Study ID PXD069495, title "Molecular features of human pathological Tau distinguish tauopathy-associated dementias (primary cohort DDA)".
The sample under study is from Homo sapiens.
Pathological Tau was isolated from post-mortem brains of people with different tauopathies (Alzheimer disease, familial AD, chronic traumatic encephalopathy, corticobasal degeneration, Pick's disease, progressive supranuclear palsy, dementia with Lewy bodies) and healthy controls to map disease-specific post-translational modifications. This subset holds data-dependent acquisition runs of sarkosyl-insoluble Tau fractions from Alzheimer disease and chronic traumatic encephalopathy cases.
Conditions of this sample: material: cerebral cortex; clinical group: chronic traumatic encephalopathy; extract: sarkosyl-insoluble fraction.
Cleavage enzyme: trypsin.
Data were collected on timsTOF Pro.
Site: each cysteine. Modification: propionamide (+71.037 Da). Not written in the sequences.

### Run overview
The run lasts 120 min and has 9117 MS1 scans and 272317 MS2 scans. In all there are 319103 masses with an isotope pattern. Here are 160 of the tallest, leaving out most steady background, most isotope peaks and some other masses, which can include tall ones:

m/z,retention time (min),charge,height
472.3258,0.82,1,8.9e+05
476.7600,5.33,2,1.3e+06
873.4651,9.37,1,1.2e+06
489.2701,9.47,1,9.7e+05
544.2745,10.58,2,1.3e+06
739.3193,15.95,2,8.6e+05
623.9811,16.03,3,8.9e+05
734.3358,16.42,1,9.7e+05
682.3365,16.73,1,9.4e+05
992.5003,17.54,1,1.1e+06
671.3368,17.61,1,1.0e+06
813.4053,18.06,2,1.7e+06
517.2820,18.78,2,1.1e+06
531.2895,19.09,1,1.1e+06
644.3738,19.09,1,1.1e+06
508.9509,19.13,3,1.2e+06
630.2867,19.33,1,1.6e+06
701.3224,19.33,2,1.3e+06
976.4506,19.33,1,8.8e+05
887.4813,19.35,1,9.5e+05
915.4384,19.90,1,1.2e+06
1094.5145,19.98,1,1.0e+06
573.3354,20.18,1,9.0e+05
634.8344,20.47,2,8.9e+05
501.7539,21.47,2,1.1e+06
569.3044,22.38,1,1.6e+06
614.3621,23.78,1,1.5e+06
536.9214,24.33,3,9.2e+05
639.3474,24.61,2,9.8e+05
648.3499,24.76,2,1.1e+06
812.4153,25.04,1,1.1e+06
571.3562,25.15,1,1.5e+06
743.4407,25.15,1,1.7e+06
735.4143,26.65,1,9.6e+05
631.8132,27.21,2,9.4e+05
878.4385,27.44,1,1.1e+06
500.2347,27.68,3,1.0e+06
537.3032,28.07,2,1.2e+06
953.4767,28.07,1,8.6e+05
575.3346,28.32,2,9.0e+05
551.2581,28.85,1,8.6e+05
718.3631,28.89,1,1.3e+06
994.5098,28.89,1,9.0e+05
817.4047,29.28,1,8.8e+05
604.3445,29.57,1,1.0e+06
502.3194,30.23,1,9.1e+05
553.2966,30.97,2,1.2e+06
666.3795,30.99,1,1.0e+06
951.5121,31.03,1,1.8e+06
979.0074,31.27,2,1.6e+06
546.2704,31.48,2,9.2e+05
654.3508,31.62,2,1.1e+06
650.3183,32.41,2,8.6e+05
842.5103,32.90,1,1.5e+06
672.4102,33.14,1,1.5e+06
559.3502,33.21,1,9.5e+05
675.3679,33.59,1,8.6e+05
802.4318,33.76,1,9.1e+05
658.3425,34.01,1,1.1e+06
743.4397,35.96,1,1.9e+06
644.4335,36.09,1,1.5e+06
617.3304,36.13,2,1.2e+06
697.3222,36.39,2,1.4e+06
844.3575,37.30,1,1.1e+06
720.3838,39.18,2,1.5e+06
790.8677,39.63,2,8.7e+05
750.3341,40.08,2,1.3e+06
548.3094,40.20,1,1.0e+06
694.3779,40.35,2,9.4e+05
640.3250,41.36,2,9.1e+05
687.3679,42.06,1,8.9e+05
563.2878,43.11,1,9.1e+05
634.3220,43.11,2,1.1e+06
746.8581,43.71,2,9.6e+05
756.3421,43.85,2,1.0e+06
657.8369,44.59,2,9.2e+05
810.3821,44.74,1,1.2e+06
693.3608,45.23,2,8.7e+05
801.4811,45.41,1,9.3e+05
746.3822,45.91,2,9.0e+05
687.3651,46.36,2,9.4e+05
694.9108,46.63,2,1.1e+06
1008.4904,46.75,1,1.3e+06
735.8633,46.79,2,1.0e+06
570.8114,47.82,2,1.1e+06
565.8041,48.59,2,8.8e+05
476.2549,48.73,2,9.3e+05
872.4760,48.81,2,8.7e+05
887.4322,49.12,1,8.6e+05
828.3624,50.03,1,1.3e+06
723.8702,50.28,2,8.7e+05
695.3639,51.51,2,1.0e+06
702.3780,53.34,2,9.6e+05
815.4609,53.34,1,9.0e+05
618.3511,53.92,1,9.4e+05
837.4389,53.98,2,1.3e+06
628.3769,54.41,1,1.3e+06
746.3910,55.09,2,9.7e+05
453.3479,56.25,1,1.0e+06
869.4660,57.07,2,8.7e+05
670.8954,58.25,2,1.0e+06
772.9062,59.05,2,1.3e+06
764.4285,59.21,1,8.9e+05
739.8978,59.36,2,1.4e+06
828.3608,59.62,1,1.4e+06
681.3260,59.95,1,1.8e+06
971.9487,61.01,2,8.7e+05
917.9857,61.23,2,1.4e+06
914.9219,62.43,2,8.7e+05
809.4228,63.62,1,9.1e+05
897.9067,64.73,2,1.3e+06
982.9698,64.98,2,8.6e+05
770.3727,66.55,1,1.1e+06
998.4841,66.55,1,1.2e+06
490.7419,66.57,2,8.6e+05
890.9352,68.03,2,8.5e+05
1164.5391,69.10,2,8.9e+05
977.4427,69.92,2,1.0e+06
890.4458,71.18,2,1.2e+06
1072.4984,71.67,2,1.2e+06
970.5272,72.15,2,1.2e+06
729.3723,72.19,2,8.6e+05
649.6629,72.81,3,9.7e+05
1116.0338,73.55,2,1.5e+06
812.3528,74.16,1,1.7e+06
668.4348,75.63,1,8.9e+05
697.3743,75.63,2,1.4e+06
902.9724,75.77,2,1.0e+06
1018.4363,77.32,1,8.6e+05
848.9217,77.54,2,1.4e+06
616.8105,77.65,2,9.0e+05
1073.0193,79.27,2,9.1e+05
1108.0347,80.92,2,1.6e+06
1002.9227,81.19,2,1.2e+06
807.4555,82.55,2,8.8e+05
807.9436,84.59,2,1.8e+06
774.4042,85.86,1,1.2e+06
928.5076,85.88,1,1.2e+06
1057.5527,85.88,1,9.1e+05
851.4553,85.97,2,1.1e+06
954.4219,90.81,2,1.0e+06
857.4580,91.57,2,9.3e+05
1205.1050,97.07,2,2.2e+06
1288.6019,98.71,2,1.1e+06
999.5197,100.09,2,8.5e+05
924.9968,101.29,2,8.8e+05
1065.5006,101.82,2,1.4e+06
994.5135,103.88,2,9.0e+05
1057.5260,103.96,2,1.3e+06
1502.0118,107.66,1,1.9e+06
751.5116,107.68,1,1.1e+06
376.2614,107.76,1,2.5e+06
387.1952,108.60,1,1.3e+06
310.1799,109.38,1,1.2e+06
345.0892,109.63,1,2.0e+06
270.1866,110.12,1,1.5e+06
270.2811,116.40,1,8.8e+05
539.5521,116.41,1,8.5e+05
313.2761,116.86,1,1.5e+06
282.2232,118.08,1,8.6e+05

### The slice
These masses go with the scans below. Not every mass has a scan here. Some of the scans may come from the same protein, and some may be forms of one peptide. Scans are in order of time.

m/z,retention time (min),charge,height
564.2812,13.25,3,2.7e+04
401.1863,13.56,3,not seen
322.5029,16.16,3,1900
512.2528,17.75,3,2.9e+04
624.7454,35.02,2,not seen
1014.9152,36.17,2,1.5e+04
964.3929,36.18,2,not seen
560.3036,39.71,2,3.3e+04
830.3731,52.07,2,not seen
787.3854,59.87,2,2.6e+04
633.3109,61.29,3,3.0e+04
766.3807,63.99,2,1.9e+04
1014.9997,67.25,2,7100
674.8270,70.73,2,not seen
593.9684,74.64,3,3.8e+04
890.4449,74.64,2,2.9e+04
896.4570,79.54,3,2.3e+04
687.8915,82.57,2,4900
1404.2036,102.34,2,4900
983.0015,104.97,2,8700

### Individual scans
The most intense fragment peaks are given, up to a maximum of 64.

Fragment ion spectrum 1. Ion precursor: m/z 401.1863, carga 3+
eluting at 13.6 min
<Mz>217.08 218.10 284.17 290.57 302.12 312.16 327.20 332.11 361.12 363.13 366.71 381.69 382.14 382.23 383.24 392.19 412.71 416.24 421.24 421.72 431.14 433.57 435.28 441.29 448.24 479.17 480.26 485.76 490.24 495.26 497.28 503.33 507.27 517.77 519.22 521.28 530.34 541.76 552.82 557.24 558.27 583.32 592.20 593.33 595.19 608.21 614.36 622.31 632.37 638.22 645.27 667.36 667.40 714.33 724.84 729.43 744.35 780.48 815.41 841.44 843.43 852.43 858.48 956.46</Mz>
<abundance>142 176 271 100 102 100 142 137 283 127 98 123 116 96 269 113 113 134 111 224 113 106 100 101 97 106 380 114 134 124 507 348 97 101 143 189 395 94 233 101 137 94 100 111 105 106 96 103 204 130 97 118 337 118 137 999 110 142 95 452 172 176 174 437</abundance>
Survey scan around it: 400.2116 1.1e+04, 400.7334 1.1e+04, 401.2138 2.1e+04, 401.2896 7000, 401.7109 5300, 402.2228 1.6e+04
Explained peaks: y2 at 284.17, y3 at 383.24, y4 at 497.28, y6 at 667.40, y7 at 841.44, y8 at 956.46, b3 at 361.12, y4-NH3 at 480.26, y5-NH3 at 593.33, y7-NH3²⁺ at 412.71, b9-H2O²⁺ at 519.22, a2 at 218.10, int LNV at 327.20
First choice: CADCGLNVHK (0.99)
Likely co-fragmented peptide: LTQEPESIRK (3+), giving y4 at 503.33, y5 at 632.37, y6 at 729.43, y7 at 858.48

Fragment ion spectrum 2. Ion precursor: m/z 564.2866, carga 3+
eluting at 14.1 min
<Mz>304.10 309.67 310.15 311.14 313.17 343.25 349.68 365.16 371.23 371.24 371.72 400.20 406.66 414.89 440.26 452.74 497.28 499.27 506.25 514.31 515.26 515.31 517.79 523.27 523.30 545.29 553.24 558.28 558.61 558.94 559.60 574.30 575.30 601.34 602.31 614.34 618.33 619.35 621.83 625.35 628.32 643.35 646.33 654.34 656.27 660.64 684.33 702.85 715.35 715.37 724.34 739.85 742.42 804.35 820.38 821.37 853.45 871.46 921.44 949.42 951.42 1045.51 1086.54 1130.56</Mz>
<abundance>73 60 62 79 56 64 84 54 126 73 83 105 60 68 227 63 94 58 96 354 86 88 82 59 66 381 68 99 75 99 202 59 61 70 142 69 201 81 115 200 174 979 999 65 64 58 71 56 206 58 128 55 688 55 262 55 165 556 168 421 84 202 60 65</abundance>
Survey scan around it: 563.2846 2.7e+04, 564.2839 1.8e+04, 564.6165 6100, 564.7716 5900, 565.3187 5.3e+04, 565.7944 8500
Explained peaks: y4 at 514.31, y5 at 643.35, y6 at 742.42, y6²⁺ at 371.72, y7 at 871.46, y8 at 1045.51, y8²⁺ at 523.27, b3 at 371.24, b4 at 545.29, b5 at 646.33, b6 at 820.38, b7 at 949.42, b11²⁺ at 724.34, y4-NH3 at 497.28, y5-H2O at 625.35, y5-H2O²⁺ at 313.17, y7-H2O at 853.45, b5-H2O at 628.32, b11-H2O²⁺ at 715.35, a3 at 343.25, a7 at 921.44, prec-H2O³⁺ at 558.28, prec-NH3³⁺ at 558.61, int CE at 304.10, prec-NH3³⁺ 13C at 558.94
First choice: RITCTCEVENRPK (0.99)

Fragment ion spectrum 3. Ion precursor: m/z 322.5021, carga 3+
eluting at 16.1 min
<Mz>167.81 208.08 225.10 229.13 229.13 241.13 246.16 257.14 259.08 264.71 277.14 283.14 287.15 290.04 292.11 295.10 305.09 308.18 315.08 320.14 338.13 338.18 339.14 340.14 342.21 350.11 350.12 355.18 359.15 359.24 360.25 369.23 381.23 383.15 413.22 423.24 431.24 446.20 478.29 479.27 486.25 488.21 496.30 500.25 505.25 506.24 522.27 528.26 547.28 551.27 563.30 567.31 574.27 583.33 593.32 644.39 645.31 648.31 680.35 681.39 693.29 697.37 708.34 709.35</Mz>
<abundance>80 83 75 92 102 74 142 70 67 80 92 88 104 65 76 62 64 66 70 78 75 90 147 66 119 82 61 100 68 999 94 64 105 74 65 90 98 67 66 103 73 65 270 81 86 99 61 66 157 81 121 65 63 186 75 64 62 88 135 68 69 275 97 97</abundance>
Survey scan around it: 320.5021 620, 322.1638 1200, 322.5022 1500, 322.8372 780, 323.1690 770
Explained peaks: y2 at 246.16, y5 at 593.32, y6 at 680.35, b5²⁺ at 287.15, y2-NH3 at 229.13, b3-H2O at 355.18
First choice: RESSLM(ox)AR (0.50)

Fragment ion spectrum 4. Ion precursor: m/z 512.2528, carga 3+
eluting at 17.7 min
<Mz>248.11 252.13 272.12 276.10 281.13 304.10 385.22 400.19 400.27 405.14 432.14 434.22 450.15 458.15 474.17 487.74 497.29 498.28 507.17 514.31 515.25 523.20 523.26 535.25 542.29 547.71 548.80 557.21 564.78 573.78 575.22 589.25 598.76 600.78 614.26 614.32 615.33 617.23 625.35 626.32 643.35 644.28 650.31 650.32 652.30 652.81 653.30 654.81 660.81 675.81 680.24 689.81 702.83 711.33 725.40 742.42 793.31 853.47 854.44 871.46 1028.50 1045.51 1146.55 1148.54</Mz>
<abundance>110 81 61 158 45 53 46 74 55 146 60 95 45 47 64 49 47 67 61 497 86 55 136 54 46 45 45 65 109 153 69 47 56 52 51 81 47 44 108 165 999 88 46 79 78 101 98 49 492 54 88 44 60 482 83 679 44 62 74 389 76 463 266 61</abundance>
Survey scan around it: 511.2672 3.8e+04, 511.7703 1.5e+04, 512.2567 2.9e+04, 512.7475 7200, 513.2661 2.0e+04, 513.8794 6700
Against scan 2, the neutral mass is about 156.10 Da lighter. Recurring here: that scan's y4, y5, y6, y7, y8 and y8²⁺.
Explained peaks: y3 at 400.27, y4 at 514.31, y5 at 643.35, y6 at 742.42, y7 at 871.46, y8 at 1045.51, y8²⁺ at 523.26, y9 at 1146.55, y9²⁺ at 573.78, y10²⁺ at 660.81, y11²⁺ at 711.33, y4-NH3 at 497.29, y5-H2O at 625.35, y5-NH3 at 626.32, y6-NH3 at 725.40, y7-NH3 at 854.44, y9-H2O²⁺ at 564.78, y10-NH3²⁺ at 652.30, int TC at 276.10, int ENR at 400.19, int TCE at 405.14, int CTC at 450.15
First choice: ITCTCEVENRPK (0.99)

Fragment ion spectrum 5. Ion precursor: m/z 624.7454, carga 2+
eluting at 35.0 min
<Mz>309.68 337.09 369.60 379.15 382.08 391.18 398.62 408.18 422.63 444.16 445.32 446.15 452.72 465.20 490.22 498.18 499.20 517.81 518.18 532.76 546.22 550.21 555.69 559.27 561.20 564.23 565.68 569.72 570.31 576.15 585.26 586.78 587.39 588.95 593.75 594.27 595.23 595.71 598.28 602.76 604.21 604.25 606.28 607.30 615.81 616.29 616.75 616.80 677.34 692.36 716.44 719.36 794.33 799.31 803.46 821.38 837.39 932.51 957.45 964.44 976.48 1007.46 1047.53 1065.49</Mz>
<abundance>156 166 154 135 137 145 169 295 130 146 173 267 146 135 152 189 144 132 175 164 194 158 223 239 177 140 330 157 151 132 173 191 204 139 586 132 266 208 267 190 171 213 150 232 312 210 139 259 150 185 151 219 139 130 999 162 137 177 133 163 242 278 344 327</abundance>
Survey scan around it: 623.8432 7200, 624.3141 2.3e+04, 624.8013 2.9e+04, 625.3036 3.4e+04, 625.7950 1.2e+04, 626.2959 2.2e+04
Explained peaks: -
First choice: no peptide assigned

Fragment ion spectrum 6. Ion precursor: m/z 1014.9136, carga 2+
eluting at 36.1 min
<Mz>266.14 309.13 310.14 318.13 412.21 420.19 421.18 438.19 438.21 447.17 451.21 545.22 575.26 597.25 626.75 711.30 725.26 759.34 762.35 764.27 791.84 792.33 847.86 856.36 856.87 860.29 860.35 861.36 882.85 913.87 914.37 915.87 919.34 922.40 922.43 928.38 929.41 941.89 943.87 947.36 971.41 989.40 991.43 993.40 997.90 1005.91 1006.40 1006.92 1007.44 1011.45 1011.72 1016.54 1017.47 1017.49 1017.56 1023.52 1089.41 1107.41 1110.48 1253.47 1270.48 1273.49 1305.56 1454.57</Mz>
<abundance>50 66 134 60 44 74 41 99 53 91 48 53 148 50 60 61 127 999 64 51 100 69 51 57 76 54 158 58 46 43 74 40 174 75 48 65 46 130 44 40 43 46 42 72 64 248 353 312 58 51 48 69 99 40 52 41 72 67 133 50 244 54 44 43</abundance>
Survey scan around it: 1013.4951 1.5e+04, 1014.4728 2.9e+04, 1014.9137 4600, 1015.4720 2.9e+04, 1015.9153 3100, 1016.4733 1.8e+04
Explained peaks: y2 at 310.14, y3 at 438.19, y4 at 575.26, y6 at 759.34, y7 at 922.40, y9 at 1110.48, y13²⁺ at 791.84, y14²⁺ at 856.36, y15²⁺ at 913.87, b3 at 318.13, b4 at 447.17, b6 at 725.26, b8 at 919.34, b10 at 1107.41, b11 at 1270.48, b13 at 1454.57, b15²⁺ at 860.35, b16²⁺ at 941.89, y3-H2O at 420.19, y3-NH3 at 421.18, b7-H2O at 764.27, b10-H2O at 1089.41, b11-H2O²⁺ at 626.75, prec-H2O²⁺ at 1005.91, prec-NH3²⁺ at 1006.40, y15²⁺ 13C at 914.37
First choice: TTDEYDGHSTYPSHQYQ (0.99)

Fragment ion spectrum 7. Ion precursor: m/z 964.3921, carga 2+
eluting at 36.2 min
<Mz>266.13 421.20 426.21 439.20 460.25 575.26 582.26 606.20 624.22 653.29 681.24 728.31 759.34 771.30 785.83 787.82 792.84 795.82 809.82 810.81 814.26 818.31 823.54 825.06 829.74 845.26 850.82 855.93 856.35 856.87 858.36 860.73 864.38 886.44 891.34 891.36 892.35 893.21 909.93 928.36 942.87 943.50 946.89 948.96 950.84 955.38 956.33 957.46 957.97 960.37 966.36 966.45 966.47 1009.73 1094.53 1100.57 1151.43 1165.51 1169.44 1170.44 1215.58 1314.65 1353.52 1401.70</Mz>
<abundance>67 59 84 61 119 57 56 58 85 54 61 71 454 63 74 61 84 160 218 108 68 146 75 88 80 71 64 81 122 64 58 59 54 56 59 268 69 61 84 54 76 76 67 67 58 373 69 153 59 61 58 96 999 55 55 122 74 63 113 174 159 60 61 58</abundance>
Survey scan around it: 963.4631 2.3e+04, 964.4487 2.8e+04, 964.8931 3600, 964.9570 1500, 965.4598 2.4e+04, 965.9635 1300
Compared with scan 6, the neutral mass is about 101.04 Da lighter. Recurring here: scan 6's y4, y6 and y14²⁺. Shifted by that mass, divided by the ion's charge: that scan's b8 to 818.31 (b7 here), b11 to 1169.44 (b10 here), b13 to 1353.52 (b12 here), b15²⁺ to 809.82 (b14²⁺ here), b16²⁺ to 891.36 (b15²⁺ here).
Explained peaks: y4 at 575.26, y6 at 759.34, y14²⁺ at 856.35, b6 at 681.24, b7 at 818.31, b10 at 1169.44, b12 at 1353.52, b14²⁺ at 809.82, b15²⁺ at 891.36, b10-H2O at 1151.43, prec-H2O²⁺ at 955.38
First choice: TDEYDGHSTYPSHQYQ (0.99)

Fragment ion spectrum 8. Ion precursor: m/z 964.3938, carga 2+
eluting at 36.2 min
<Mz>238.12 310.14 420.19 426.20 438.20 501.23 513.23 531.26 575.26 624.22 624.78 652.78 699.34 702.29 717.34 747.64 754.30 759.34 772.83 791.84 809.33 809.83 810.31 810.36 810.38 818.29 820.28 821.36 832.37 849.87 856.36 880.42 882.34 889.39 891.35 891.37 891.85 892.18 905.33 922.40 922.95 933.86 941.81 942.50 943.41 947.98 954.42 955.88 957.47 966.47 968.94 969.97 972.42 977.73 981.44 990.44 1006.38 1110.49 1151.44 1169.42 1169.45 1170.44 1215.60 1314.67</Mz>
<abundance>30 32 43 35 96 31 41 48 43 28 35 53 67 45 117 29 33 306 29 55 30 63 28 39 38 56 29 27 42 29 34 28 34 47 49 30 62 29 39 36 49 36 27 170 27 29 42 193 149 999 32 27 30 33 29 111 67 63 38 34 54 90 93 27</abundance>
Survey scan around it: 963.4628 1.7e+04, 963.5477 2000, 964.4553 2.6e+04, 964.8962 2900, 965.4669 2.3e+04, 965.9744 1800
The same precursor as scan 7 and at about the same time. The peaks in common include scan 7's b7, b10, b14²⁺, b15²⁺, y4, y6 and y14²⁺.
Explained peaks: y2 at 310.14, y3 at 438.20, y4 at 575.26, y6 at 759.34, y7 at 922.40, y9 at 1110.49, y11²⁺ at 652.78, y13²⁺ at 791.84, y14²⁺ at 856.36, b5 at 624.22, b7 at 818.29, b8 at 905.33, b9 at 1006.38, b10 at 1169.45, b14²⁺ at 809.83, b15²⁺ at 891.35, y3-H2O at 420.19, b10-H2O at 1151.44, b15-H2O²⁺ at 882.34, prec-NH3²⁺ at 955.88, b15²⁺ 13C at 891.85
First choice: TDEYDGHSTYPSHQYQ (0.99)

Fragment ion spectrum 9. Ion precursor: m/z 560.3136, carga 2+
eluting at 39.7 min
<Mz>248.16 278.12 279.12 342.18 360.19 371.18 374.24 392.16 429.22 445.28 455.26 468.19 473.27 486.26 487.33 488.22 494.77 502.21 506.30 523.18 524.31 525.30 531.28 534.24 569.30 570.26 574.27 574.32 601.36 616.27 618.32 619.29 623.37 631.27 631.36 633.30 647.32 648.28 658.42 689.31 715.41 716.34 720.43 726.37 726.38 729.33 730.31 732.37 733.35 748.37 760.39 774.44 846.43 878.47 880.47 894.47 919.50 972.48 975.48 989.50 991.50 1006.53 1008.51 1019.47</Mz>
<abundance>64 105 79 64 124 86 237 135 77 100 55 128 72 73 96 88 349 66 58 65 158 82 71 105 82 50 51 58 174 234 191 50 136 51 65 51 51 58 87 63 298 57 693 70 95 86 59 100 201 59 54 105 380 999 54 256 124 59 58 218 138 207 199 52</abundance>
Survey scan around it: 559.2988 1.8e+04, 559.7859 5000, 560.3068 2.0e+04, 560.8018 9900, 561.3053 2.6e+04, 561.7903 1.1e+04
Explained peaks: y3 at 374.24, y4 at 487.33, y5 at 601.36, y6 at 715.41, y7 at 878.47, y8 at 1006.53, b5 at 633.30, y8-NH3 at 989.50, b5-NH3 at 616.27, int NNL at 342.18, int YNN at 392.16, int NLNL at 455.26
First choice: IQYNNLNLK (0.99)

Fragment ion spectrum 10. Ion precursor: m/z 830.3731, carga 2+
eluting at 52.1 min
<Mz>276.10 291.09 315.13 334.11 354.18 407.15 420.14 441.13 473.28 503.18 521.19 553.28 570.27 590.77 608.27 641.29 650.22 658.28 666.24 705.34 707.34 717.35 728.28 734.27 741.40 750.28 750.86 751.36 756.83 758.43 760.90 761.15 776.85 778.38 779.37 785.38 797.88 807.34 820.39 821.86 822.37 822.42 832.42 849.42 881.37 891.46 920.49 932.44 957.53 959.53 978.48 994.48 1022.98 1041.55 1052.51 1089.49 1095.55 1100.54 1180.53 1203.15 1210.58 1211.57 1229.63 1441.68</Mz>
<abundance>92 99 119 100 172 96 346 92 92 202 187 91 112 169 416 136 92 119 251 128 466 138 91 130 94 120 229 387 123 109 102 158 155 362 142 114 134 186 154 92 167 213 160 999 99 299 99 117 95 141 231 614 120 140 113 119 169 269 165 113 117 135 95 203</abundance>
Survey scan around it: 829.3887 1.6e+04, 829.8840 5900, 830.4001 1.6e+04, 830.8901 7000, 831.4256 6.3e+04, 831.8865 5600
Explained peaks: y5 at 608.27, y6 at 707.34, y7 at 778.38, y8 at 891.46, y10 at 1095.55, y11 at 1210.58, b8 at 881.37, b7-H2O at 750.28, prec-CH4SO²⁺ at 797.88, y11 13C at 1211.57
First choice: AM(ox)TEDGFLAVCSEAK at M+1 (0.90)

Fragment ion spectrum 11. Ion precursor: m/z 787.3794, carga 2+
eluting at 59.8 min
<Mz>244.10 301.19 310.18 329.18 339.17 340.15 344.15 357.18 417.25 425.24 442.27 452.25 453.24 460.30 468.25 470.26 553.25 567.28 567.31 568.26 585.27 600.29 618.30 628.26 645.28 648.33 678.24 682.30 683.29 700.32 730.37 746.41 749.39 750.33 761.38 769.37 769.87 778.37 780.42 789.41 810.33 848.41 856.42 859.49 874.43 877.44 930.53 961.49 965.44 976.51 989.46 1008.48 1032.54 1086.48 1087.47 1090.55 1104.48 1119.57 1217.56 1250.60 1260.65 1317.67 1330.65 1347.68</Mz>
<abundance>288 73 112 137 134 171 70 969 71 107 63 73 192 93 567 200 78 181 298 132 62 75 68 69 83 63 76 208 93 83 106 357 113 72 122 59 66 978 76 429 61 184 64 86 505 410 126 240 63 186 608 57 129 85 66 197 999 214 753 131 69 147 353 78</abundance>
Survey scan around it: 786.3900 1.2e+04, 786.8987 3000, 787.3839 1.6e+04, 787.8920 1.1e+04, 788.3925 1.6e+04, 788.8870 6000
Explained peaks: y2 at 310.18, y4 at 468.25, y5 at 567.31, y6 at 730.37, y8 at 874.43, y9 at 989.46, y10 at 1104.48, y11 at 1217.56, y12 at 1330.65, b2 at 244.10, b3 at 357.18, b4 at 470.26, b6 at 700.32, y7-H2O at 769.37, y8-H2O at 856.42, y10-H2O at 1086.48, y10-NH3 at 1087.47, y11-H2O²⁺ at 600.29, b3-H2O at 339.17, b3-NH3 at 340.15, b4-H2O at 452.25, b4-NH3 at 453.24, b5-H2O at 567.28, b5-NH3 at 568.26, b6-H2O at 682.30, b6-NH3 at 683.29, a3 at 329.18, a4 at 442.27, prec-H2O²⁺ at 778.37, int LDD at 344.15
First choice: QDILDDSGYVSAYK (0.99)

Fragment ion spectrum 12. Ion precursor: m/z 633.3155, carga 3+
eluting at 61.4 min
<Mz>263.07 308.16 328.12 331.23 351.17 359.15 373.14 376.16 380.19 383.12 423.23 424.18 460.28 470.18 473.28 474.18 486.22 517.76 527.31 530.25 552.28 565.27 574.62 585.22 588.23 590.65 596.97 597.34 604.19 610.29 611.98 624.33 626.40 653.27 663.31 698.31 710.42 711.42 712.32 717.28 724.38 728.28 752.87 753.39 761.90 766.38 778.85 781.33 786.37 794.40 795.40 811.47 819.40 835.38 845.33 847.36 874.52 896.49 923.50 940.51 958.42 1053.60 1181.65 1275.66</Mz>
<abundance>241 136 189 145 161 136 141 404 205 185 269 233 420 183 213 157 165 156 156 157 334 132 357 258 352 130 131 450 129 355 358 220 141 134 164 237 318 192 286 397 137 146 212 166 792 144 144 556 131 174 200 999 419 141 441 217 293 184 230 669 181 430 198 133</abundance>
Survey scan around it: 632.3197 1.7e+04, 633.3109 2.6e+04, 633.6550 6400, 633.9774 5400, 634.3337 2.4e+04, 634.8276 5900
Explained peaks: y3 at 331.23, y4 at 460.28, y5 at 597.34, y6 at 710.42, y7 at 811.47, y8 at 940.51, y9 at 1053.60, y9²⁺ at 527.31, y10 at 1181.65, y13²⁺ at 761.90, y14²⁺ at 819.40, b3 at 376.16, b5 at 588.23, b6 at 717.28, b7 at 845.33, b8 at 958.42, y8-NH3 at 923.50, y13-NH3²⁺ at 753.39, b7-CH4SO at 781.33, int M(ox)D at 263.07, int DPD at 328.12, int DEQ at 373.14, int LHE at 380.19, int DEQL at 486.22, int PDEQLE at 712.32
First choice: IM(ox)DPDEQLETLHEALK (0.99)

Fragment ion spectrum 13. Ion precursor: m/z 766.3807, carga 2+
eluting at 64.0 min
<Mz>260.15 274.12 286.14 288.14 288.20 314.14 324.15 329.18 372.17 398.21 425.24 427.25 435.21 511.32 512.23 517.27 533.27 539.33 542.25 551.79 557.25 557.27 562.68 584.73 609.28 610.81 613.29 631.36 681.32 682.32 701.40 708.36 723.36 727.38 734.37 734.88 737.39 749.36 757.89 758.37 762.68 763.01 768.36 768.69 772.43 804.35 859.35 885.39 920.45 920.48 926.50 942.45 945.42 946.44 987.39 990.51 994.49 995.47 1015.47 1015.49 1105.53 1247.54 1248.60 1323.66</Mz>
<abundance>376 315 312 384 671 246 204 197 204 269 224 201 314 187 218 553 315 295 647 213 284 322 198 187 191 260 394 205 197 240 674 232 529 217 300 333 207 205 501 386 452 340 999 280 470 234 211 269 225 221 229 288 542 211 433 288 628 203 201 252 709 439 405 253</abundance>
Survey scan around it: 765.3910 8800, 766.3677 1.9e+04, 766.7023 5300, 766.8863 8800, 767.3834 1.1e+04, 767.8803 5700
Explained peaks: y2 at 288.20, y4 at 517.27, y6 at 701.40, y7 at 772.43, y9 at 990.51, y10 at 1105.53, b3 at 314.14, b5 at 542.25, b6 at 613.29, b10 at 1015.47, y9-CH4SO at 926.50, a3 at 286.14
First choice: SPELDAM(ox)AALNDIR (0.99)

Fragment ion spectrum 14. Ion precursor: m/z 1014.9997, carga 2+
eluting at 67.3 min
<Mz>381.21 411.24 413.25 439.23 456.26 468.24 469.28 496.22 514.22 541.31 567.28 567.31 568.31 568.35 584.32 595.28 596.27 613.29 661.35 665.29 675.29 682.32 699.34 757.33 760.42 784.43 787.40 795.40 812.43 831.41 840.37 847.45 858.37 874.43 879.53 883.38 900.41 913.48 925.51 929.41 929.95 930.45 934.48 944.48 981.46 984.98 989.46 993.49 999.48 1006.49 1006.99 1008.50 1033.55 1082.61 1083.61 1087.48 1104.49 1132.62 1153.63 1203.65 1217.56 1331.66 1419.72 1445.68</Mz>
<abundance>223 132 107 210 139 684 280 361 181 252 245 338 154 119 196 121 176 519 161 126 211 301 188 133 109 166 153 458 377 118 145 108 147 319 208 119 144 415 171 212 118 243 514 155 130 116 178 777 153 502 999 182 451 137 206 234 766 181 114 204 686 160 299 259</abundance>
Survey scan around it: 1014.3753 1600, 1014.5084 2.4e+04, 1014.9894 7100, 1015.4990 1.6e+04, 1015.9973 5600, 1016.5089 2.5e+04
Relative to scan 11, the neutral mass is about 455.24 Da heavier. Recurring here: scan 11's y4, y5, y8, y9, y10 and y11. Moved by the same mass: that scan's b2 to 699.34 (b7 here), b3 to 812.43 (b8 here), b4 to 925.51 (b9 here).
Explained peaks: y3 at 381.21, y4 at 468.24, y5 at 567.31, y7 at 787.40, y8 at 874.43, y9 at 989.46, y10 at 1104.49, y11 at 1217.56, y13 at 1445.68, y17²⁺ at 929.95, b5 at 456.26, b6 at 584.32, b7 at 699.34, b8 at 812.43, b9 at 925.51, b5-NH3 at 439.23, b6-NH3 at 567.28, b7-NH3 at 682.32, b8-NH3 at 795.40, b12-NH3²⁺ at 613.29, a8 at 784.43, prec-NH3²⁺ at 1006.49, y17²⁺ 13C at 930.45, prec-NH3²⁺ 13C at 1006.99
First choice: GIAGR(cit)QDILDDSGYVSAYK (0.90)

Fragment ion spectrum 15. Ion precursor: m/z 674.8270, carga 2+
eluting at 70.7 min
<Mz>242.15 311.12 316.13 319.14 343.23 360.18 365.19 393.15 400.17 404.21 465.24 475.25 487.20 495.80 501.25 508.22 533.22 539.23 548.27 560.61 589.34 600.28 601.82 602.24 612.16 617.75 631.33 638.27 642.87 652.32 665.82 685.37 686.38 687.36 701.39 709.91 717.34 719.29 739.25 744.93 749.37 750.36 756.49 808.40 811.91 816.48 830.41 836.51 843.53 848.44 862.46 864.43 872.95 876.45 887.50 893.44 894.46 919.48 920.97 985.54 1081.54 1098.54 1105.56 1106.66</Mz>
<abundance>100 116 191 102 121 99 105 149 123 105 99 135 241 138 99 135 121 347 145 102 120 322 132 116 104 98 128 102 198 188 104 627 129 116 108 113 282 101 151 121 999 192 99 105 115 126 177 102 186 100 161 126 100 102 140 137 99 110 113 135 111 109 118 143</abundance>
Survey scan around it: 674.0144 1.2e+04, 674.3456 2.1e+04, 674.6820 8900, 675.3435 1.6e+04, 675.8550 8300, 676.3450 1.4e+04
Explained peaks: y3 at 365.19, y4 at 539.23, y5 at 652.32, y6 at 749.37, y7 at 862.46, b3 at 316.13, b5 at 487.20, b6 at 600.28, y6-CH4SO at 685.37, prec-H2O²⁺ at 665.82
First choice: (pyro)-QGFGNLPICM(ox)AK (0.99)

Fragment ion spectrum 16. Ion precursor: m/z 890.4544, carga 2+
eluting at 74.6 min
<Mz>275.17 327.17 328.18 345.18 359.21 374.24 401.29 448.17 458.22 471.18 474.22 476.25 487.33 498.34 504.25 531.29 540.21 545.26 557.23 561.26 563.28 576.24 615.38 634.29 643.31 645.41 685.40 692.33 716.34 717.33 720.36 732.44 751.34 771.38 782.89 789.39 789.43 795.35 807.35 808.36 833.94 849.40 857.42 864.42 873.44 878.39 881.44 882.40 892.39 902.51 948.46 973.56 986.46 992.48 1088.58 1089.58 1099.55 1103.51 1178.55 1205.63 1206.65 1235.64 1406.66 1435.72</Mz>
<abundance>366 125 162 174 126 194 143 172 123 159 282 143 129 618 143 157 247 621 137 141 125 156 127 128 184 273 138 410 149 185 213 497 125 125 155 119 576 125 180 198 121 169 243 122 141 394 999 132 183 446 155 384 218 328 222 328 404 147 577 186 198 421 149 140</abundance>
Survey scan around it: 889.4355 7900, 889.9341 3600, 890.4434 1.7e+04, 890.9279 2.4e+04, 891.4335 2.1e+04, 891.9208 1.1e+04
Explained peaks: y3 at 275.17, y4 at 374.24, y5 at 487.33, y6 at 615.38, y7 at 789.43, y8 at 902.51, y9 at 973.56, y10 at 1088.58, y11 at 1235.64, y13 at 1435.72, y14²⁺ at 782.89, b3 at 345.18, b4 at 474.22, b5 at 545.26, b6 at 692.33, b7 at 807.35, b8 at 878.39, b12 at 1406.66, b3-H2O at 327.17, prec-H2O²⁺ at 881.44, int KEEA at 458.22
First choice: SKEEAFDAICQLVAGK (0.99)

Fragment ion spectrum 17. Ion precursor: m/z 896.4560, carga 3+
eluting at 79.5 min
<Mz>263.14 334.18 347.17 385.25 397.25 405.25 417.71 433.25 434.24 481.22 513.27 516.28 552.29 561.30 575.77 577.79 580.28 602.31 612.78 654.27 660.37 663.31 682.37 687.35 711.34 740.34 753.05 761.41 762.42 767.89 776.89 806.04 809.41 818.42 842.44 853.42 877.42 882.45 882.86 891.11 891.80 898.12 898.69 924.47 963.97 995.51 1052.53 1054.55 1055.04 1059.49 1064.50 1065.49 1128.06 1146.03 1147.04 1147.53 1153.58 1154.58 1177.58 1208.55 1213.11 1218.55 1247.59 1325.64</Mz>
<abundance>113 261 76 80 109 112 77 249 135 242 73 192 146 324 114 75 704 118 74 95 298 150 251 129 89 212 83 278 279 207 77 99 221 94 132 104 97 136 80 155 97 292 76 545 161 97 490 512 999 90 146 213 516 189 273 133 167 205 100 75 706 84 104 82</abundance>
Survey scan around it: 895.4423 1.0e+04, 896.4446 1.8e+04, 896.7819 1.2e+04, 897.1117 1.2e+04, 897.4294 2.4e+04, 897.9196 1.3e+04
Explained peaks: y3 at 347.17, y5 at 561.30, y6 at 660.37, y7 at 761.41, y8 at 924.47, y9 at 995.51, y10 at 1052.53, y11 at 1153.58, y13²⁺ at 682.37, y20²⁺ at 1054.55, y21²⁺ at 1128.06, y22²⁺ at 1177.58, y23²⁺ at 1213.11, b2 at 263.14, b3 at 334.18, b4 at 433.25, b5 at 580.28, b13²⁺ at 711.34, b14²⁺ at 767.89, b15²⁺ at 818.42, b17²⁺ at 882.45, b18²⁺ at 963.97, b5-CH4SO at 516.28, b15-H2O²⁺ at 809.41, b20-H2O²⁺ at 1055.04, a4 at 405.25, a5 at 552.29, y11 13C at 1154.58
First choice: YVAVM(ox)PPHIGDQPLTGAYTVTLDGR (0.99)

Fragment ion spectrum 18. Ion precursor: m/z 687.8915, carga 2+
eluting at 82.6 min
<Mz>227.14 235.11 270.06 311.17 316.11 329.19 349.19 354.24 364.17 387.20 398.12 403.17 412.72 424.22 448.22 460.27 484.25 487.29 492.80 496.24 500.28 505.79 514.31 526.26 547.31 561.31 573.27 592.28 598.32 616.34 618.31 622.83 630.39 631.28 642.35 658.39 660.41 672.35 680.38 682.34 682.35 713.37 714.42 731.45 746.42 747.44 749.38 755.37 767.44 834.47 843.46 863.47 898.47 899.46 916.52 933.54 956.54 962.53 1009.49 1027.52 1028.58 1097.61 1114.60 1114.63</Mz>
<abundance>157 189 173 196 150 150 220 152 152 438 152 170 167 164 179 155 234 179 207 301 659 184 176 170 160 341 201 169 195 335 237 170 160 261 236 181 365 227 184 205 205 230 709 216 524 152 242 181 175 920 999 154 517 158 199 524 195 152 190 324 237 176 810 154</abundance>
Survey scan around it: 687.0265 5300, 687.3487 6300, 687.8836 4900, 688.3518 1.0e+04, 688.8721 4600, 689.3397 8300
Explained peaks: y3 at 387.20, y4 at 500.28, y6 at 714.42, y7 at 843.46, y8 at 956.54, y10 at 1114.60, y6-NH3²⁺ at 349.19, b5-H2O at 514.31
First choice: FISALETILPDR (0.99)

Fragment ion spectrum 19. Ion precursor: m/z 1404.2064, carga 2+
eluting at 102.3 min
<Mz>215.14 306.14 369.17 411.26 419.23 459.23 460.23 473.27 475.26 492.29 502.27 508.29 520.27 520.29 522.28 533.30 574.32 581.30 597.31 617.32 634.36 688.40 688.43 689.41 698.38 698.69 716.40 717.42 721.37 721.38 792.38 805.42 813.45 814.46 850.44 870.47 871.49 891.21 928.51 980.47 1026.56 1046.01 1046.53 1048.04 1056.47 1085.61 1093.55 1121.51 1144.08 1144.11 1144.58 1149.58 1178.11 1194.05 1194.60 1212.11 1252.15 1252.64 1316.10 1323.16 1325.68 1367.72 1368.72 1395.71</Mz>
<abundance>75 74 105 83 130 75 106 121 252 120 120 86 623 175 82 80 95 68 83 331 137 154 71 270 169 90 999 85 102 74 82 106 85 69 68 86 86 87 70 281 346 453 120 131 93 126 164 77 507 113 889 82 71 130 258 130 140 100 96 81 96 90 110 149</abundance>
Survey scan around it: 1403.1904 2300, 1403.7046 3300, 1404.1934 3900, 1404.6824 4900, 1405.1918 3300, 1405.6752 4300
Explained peaks: y7 at 721.38, y9 at 980.47, y10 at 1093.55, y21²⁺ at 1046.01, y23²⁺ at 1144.08, y24²⁺ at 1194.60, b3 at 306.14, b4 at 419.23, b5 at 520.27, b6 at 617.32, b7 at 716.40, b8 at 813.45, b9 at 870.47, b11 at 1026.56, b5-H2O at 502.27, b7-H2O at 698.38, a7 at 688.40, int IT at 215.14, a7 13C at 689.41, y23²⁺ 13C at 1144.58
First choice: ASFITPVPGGVGPMTVAMLMQSTVESAK at M+1 (0.80)

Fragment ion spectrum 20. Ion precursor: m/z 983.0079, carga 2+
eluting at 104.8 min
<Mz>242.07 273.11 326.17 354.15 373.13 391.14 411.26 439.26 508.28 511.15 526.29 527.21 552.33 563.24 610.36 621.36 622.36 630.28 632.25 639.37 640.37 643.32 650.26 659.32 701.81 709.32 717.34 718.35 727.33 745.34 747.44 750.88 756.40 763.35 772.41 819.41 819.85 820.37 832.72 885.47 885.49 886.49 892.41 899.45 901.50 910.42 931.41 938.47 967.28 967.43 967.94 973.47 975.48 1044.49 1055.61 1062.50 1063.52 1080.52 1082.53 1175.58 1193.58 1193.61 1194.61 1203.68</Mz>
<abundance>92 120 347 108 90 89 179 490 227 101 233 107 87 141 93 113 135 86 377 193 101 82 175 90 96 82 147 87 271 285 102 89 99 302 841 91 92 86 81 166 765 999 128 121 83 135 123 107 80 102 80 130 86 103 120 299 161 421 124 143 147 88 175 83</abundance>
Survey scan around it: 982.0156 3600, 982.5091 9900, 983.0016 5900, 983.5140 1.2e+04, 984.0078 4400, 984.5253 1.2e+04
Explained peaks: y7 at 772.41, y8 at 885.49, y10 at 1055.61, b6 at 563.24, b7 at 650.26, b8 at 763.35, b9 at 910.42, b10 at 967.43, b11 at 1080.52, b12 at 1193.61, b4-H2O at 373.13, b7-H2O at 632.25, b8-H2O at 745.34, b9-H2O at 892.41, b11-H2O at 1062.50, int IPD at 326.17, int IIPD at 439.26, int PDIIS at 526.29, int PDIISL at 639.37
First choice: SSTDTASIFGIIPDIISLD (0.90)

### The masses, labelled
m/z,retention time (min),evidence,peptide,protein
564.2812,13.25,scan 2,RITCTCEVENRPK,CHN1
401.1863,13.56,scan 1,CADCGLNVHK,CHN1
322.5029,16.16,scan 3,RESSLM(ox)AR (uncertain),"RALGAPB, if the peptide is right"
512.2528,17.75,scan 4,ITCTCEVENRPK,CHN1
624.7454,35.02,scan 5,no label,-
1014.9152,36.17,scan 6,TTDEYDGHSTYPSHQYQ,BLVRB
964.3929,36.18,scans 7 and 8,TDEYDGHSTYPSHQYQ,BLVRB
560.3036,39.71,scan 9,IQYNNLNLK,MTHFD1
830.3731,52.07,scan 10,AM(ox)TEDGFLAVCSEAK at M+1,ASNS
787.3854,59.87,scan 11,QDILDDSGYVSAYK,TPPP3
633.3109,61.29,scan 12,IM(ox)DPDEQLETLHEALK,CHN1
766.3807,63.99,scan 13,SPELDAM(ox)AALNDIR,CHN1
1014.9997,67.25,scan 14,GIAGR(cit)QDILDDSGYVSAYK,TPPP3
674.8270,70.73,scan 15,(pyro)-QGFGNLPICM(ox)AK,MTHFD1 (or a close relative)
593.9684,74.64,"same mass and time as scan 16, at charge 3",SKEEAFDAICQLVAGK,TPPP3
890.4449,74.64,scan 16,SKEEAFDAICQLVAGK,TPPP3
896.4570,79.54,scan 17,YVAVM(ox)PPHIGDQPLTGAYTVTLDGR,BLVRB
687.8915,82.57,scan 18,FISALETILPDR,RALGAPB
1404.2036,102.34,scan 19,ASFITPVPGGVGPMTVAMLMQSTVESAK at M+1 (uncertain),"MTHFD1, if the peptide is right"
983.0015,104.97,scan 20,SSTDTASIFGIIPDIISLD,PIAS1

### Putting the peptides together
- Scans 1, 2, 4, 12 and 13: 5 peptides of N-chimaerin (CHN1, P15882). These scans cover residues 32-44, 236-245, 369-384 and 429-442 of its 459 residues.
- Scans 6, 7, 8 and 17: 3 peptides of Flavin reductase (NADPH) (BLVRB, P30043). These scans cover residues 146-170 and 190-206 of its 206 residues.
- Scans 9 and 15: 2 peptides of C-1-tetrahydrofolate synthase, cytoplasmic (MTHFD1, P11586). These scans cover residues 305-313 and 855-866 of its 935 residues. 1 of the peptides could also come from a close relative. Scan 19 may belong here too.
- Scans 11, 14 and 16: 3 peptides of Tubulin polymerization-promoting protein family member 3 (TPPP3, Q9BW30). These scans cover residues 91-106 and 147-165 of its 176 residues.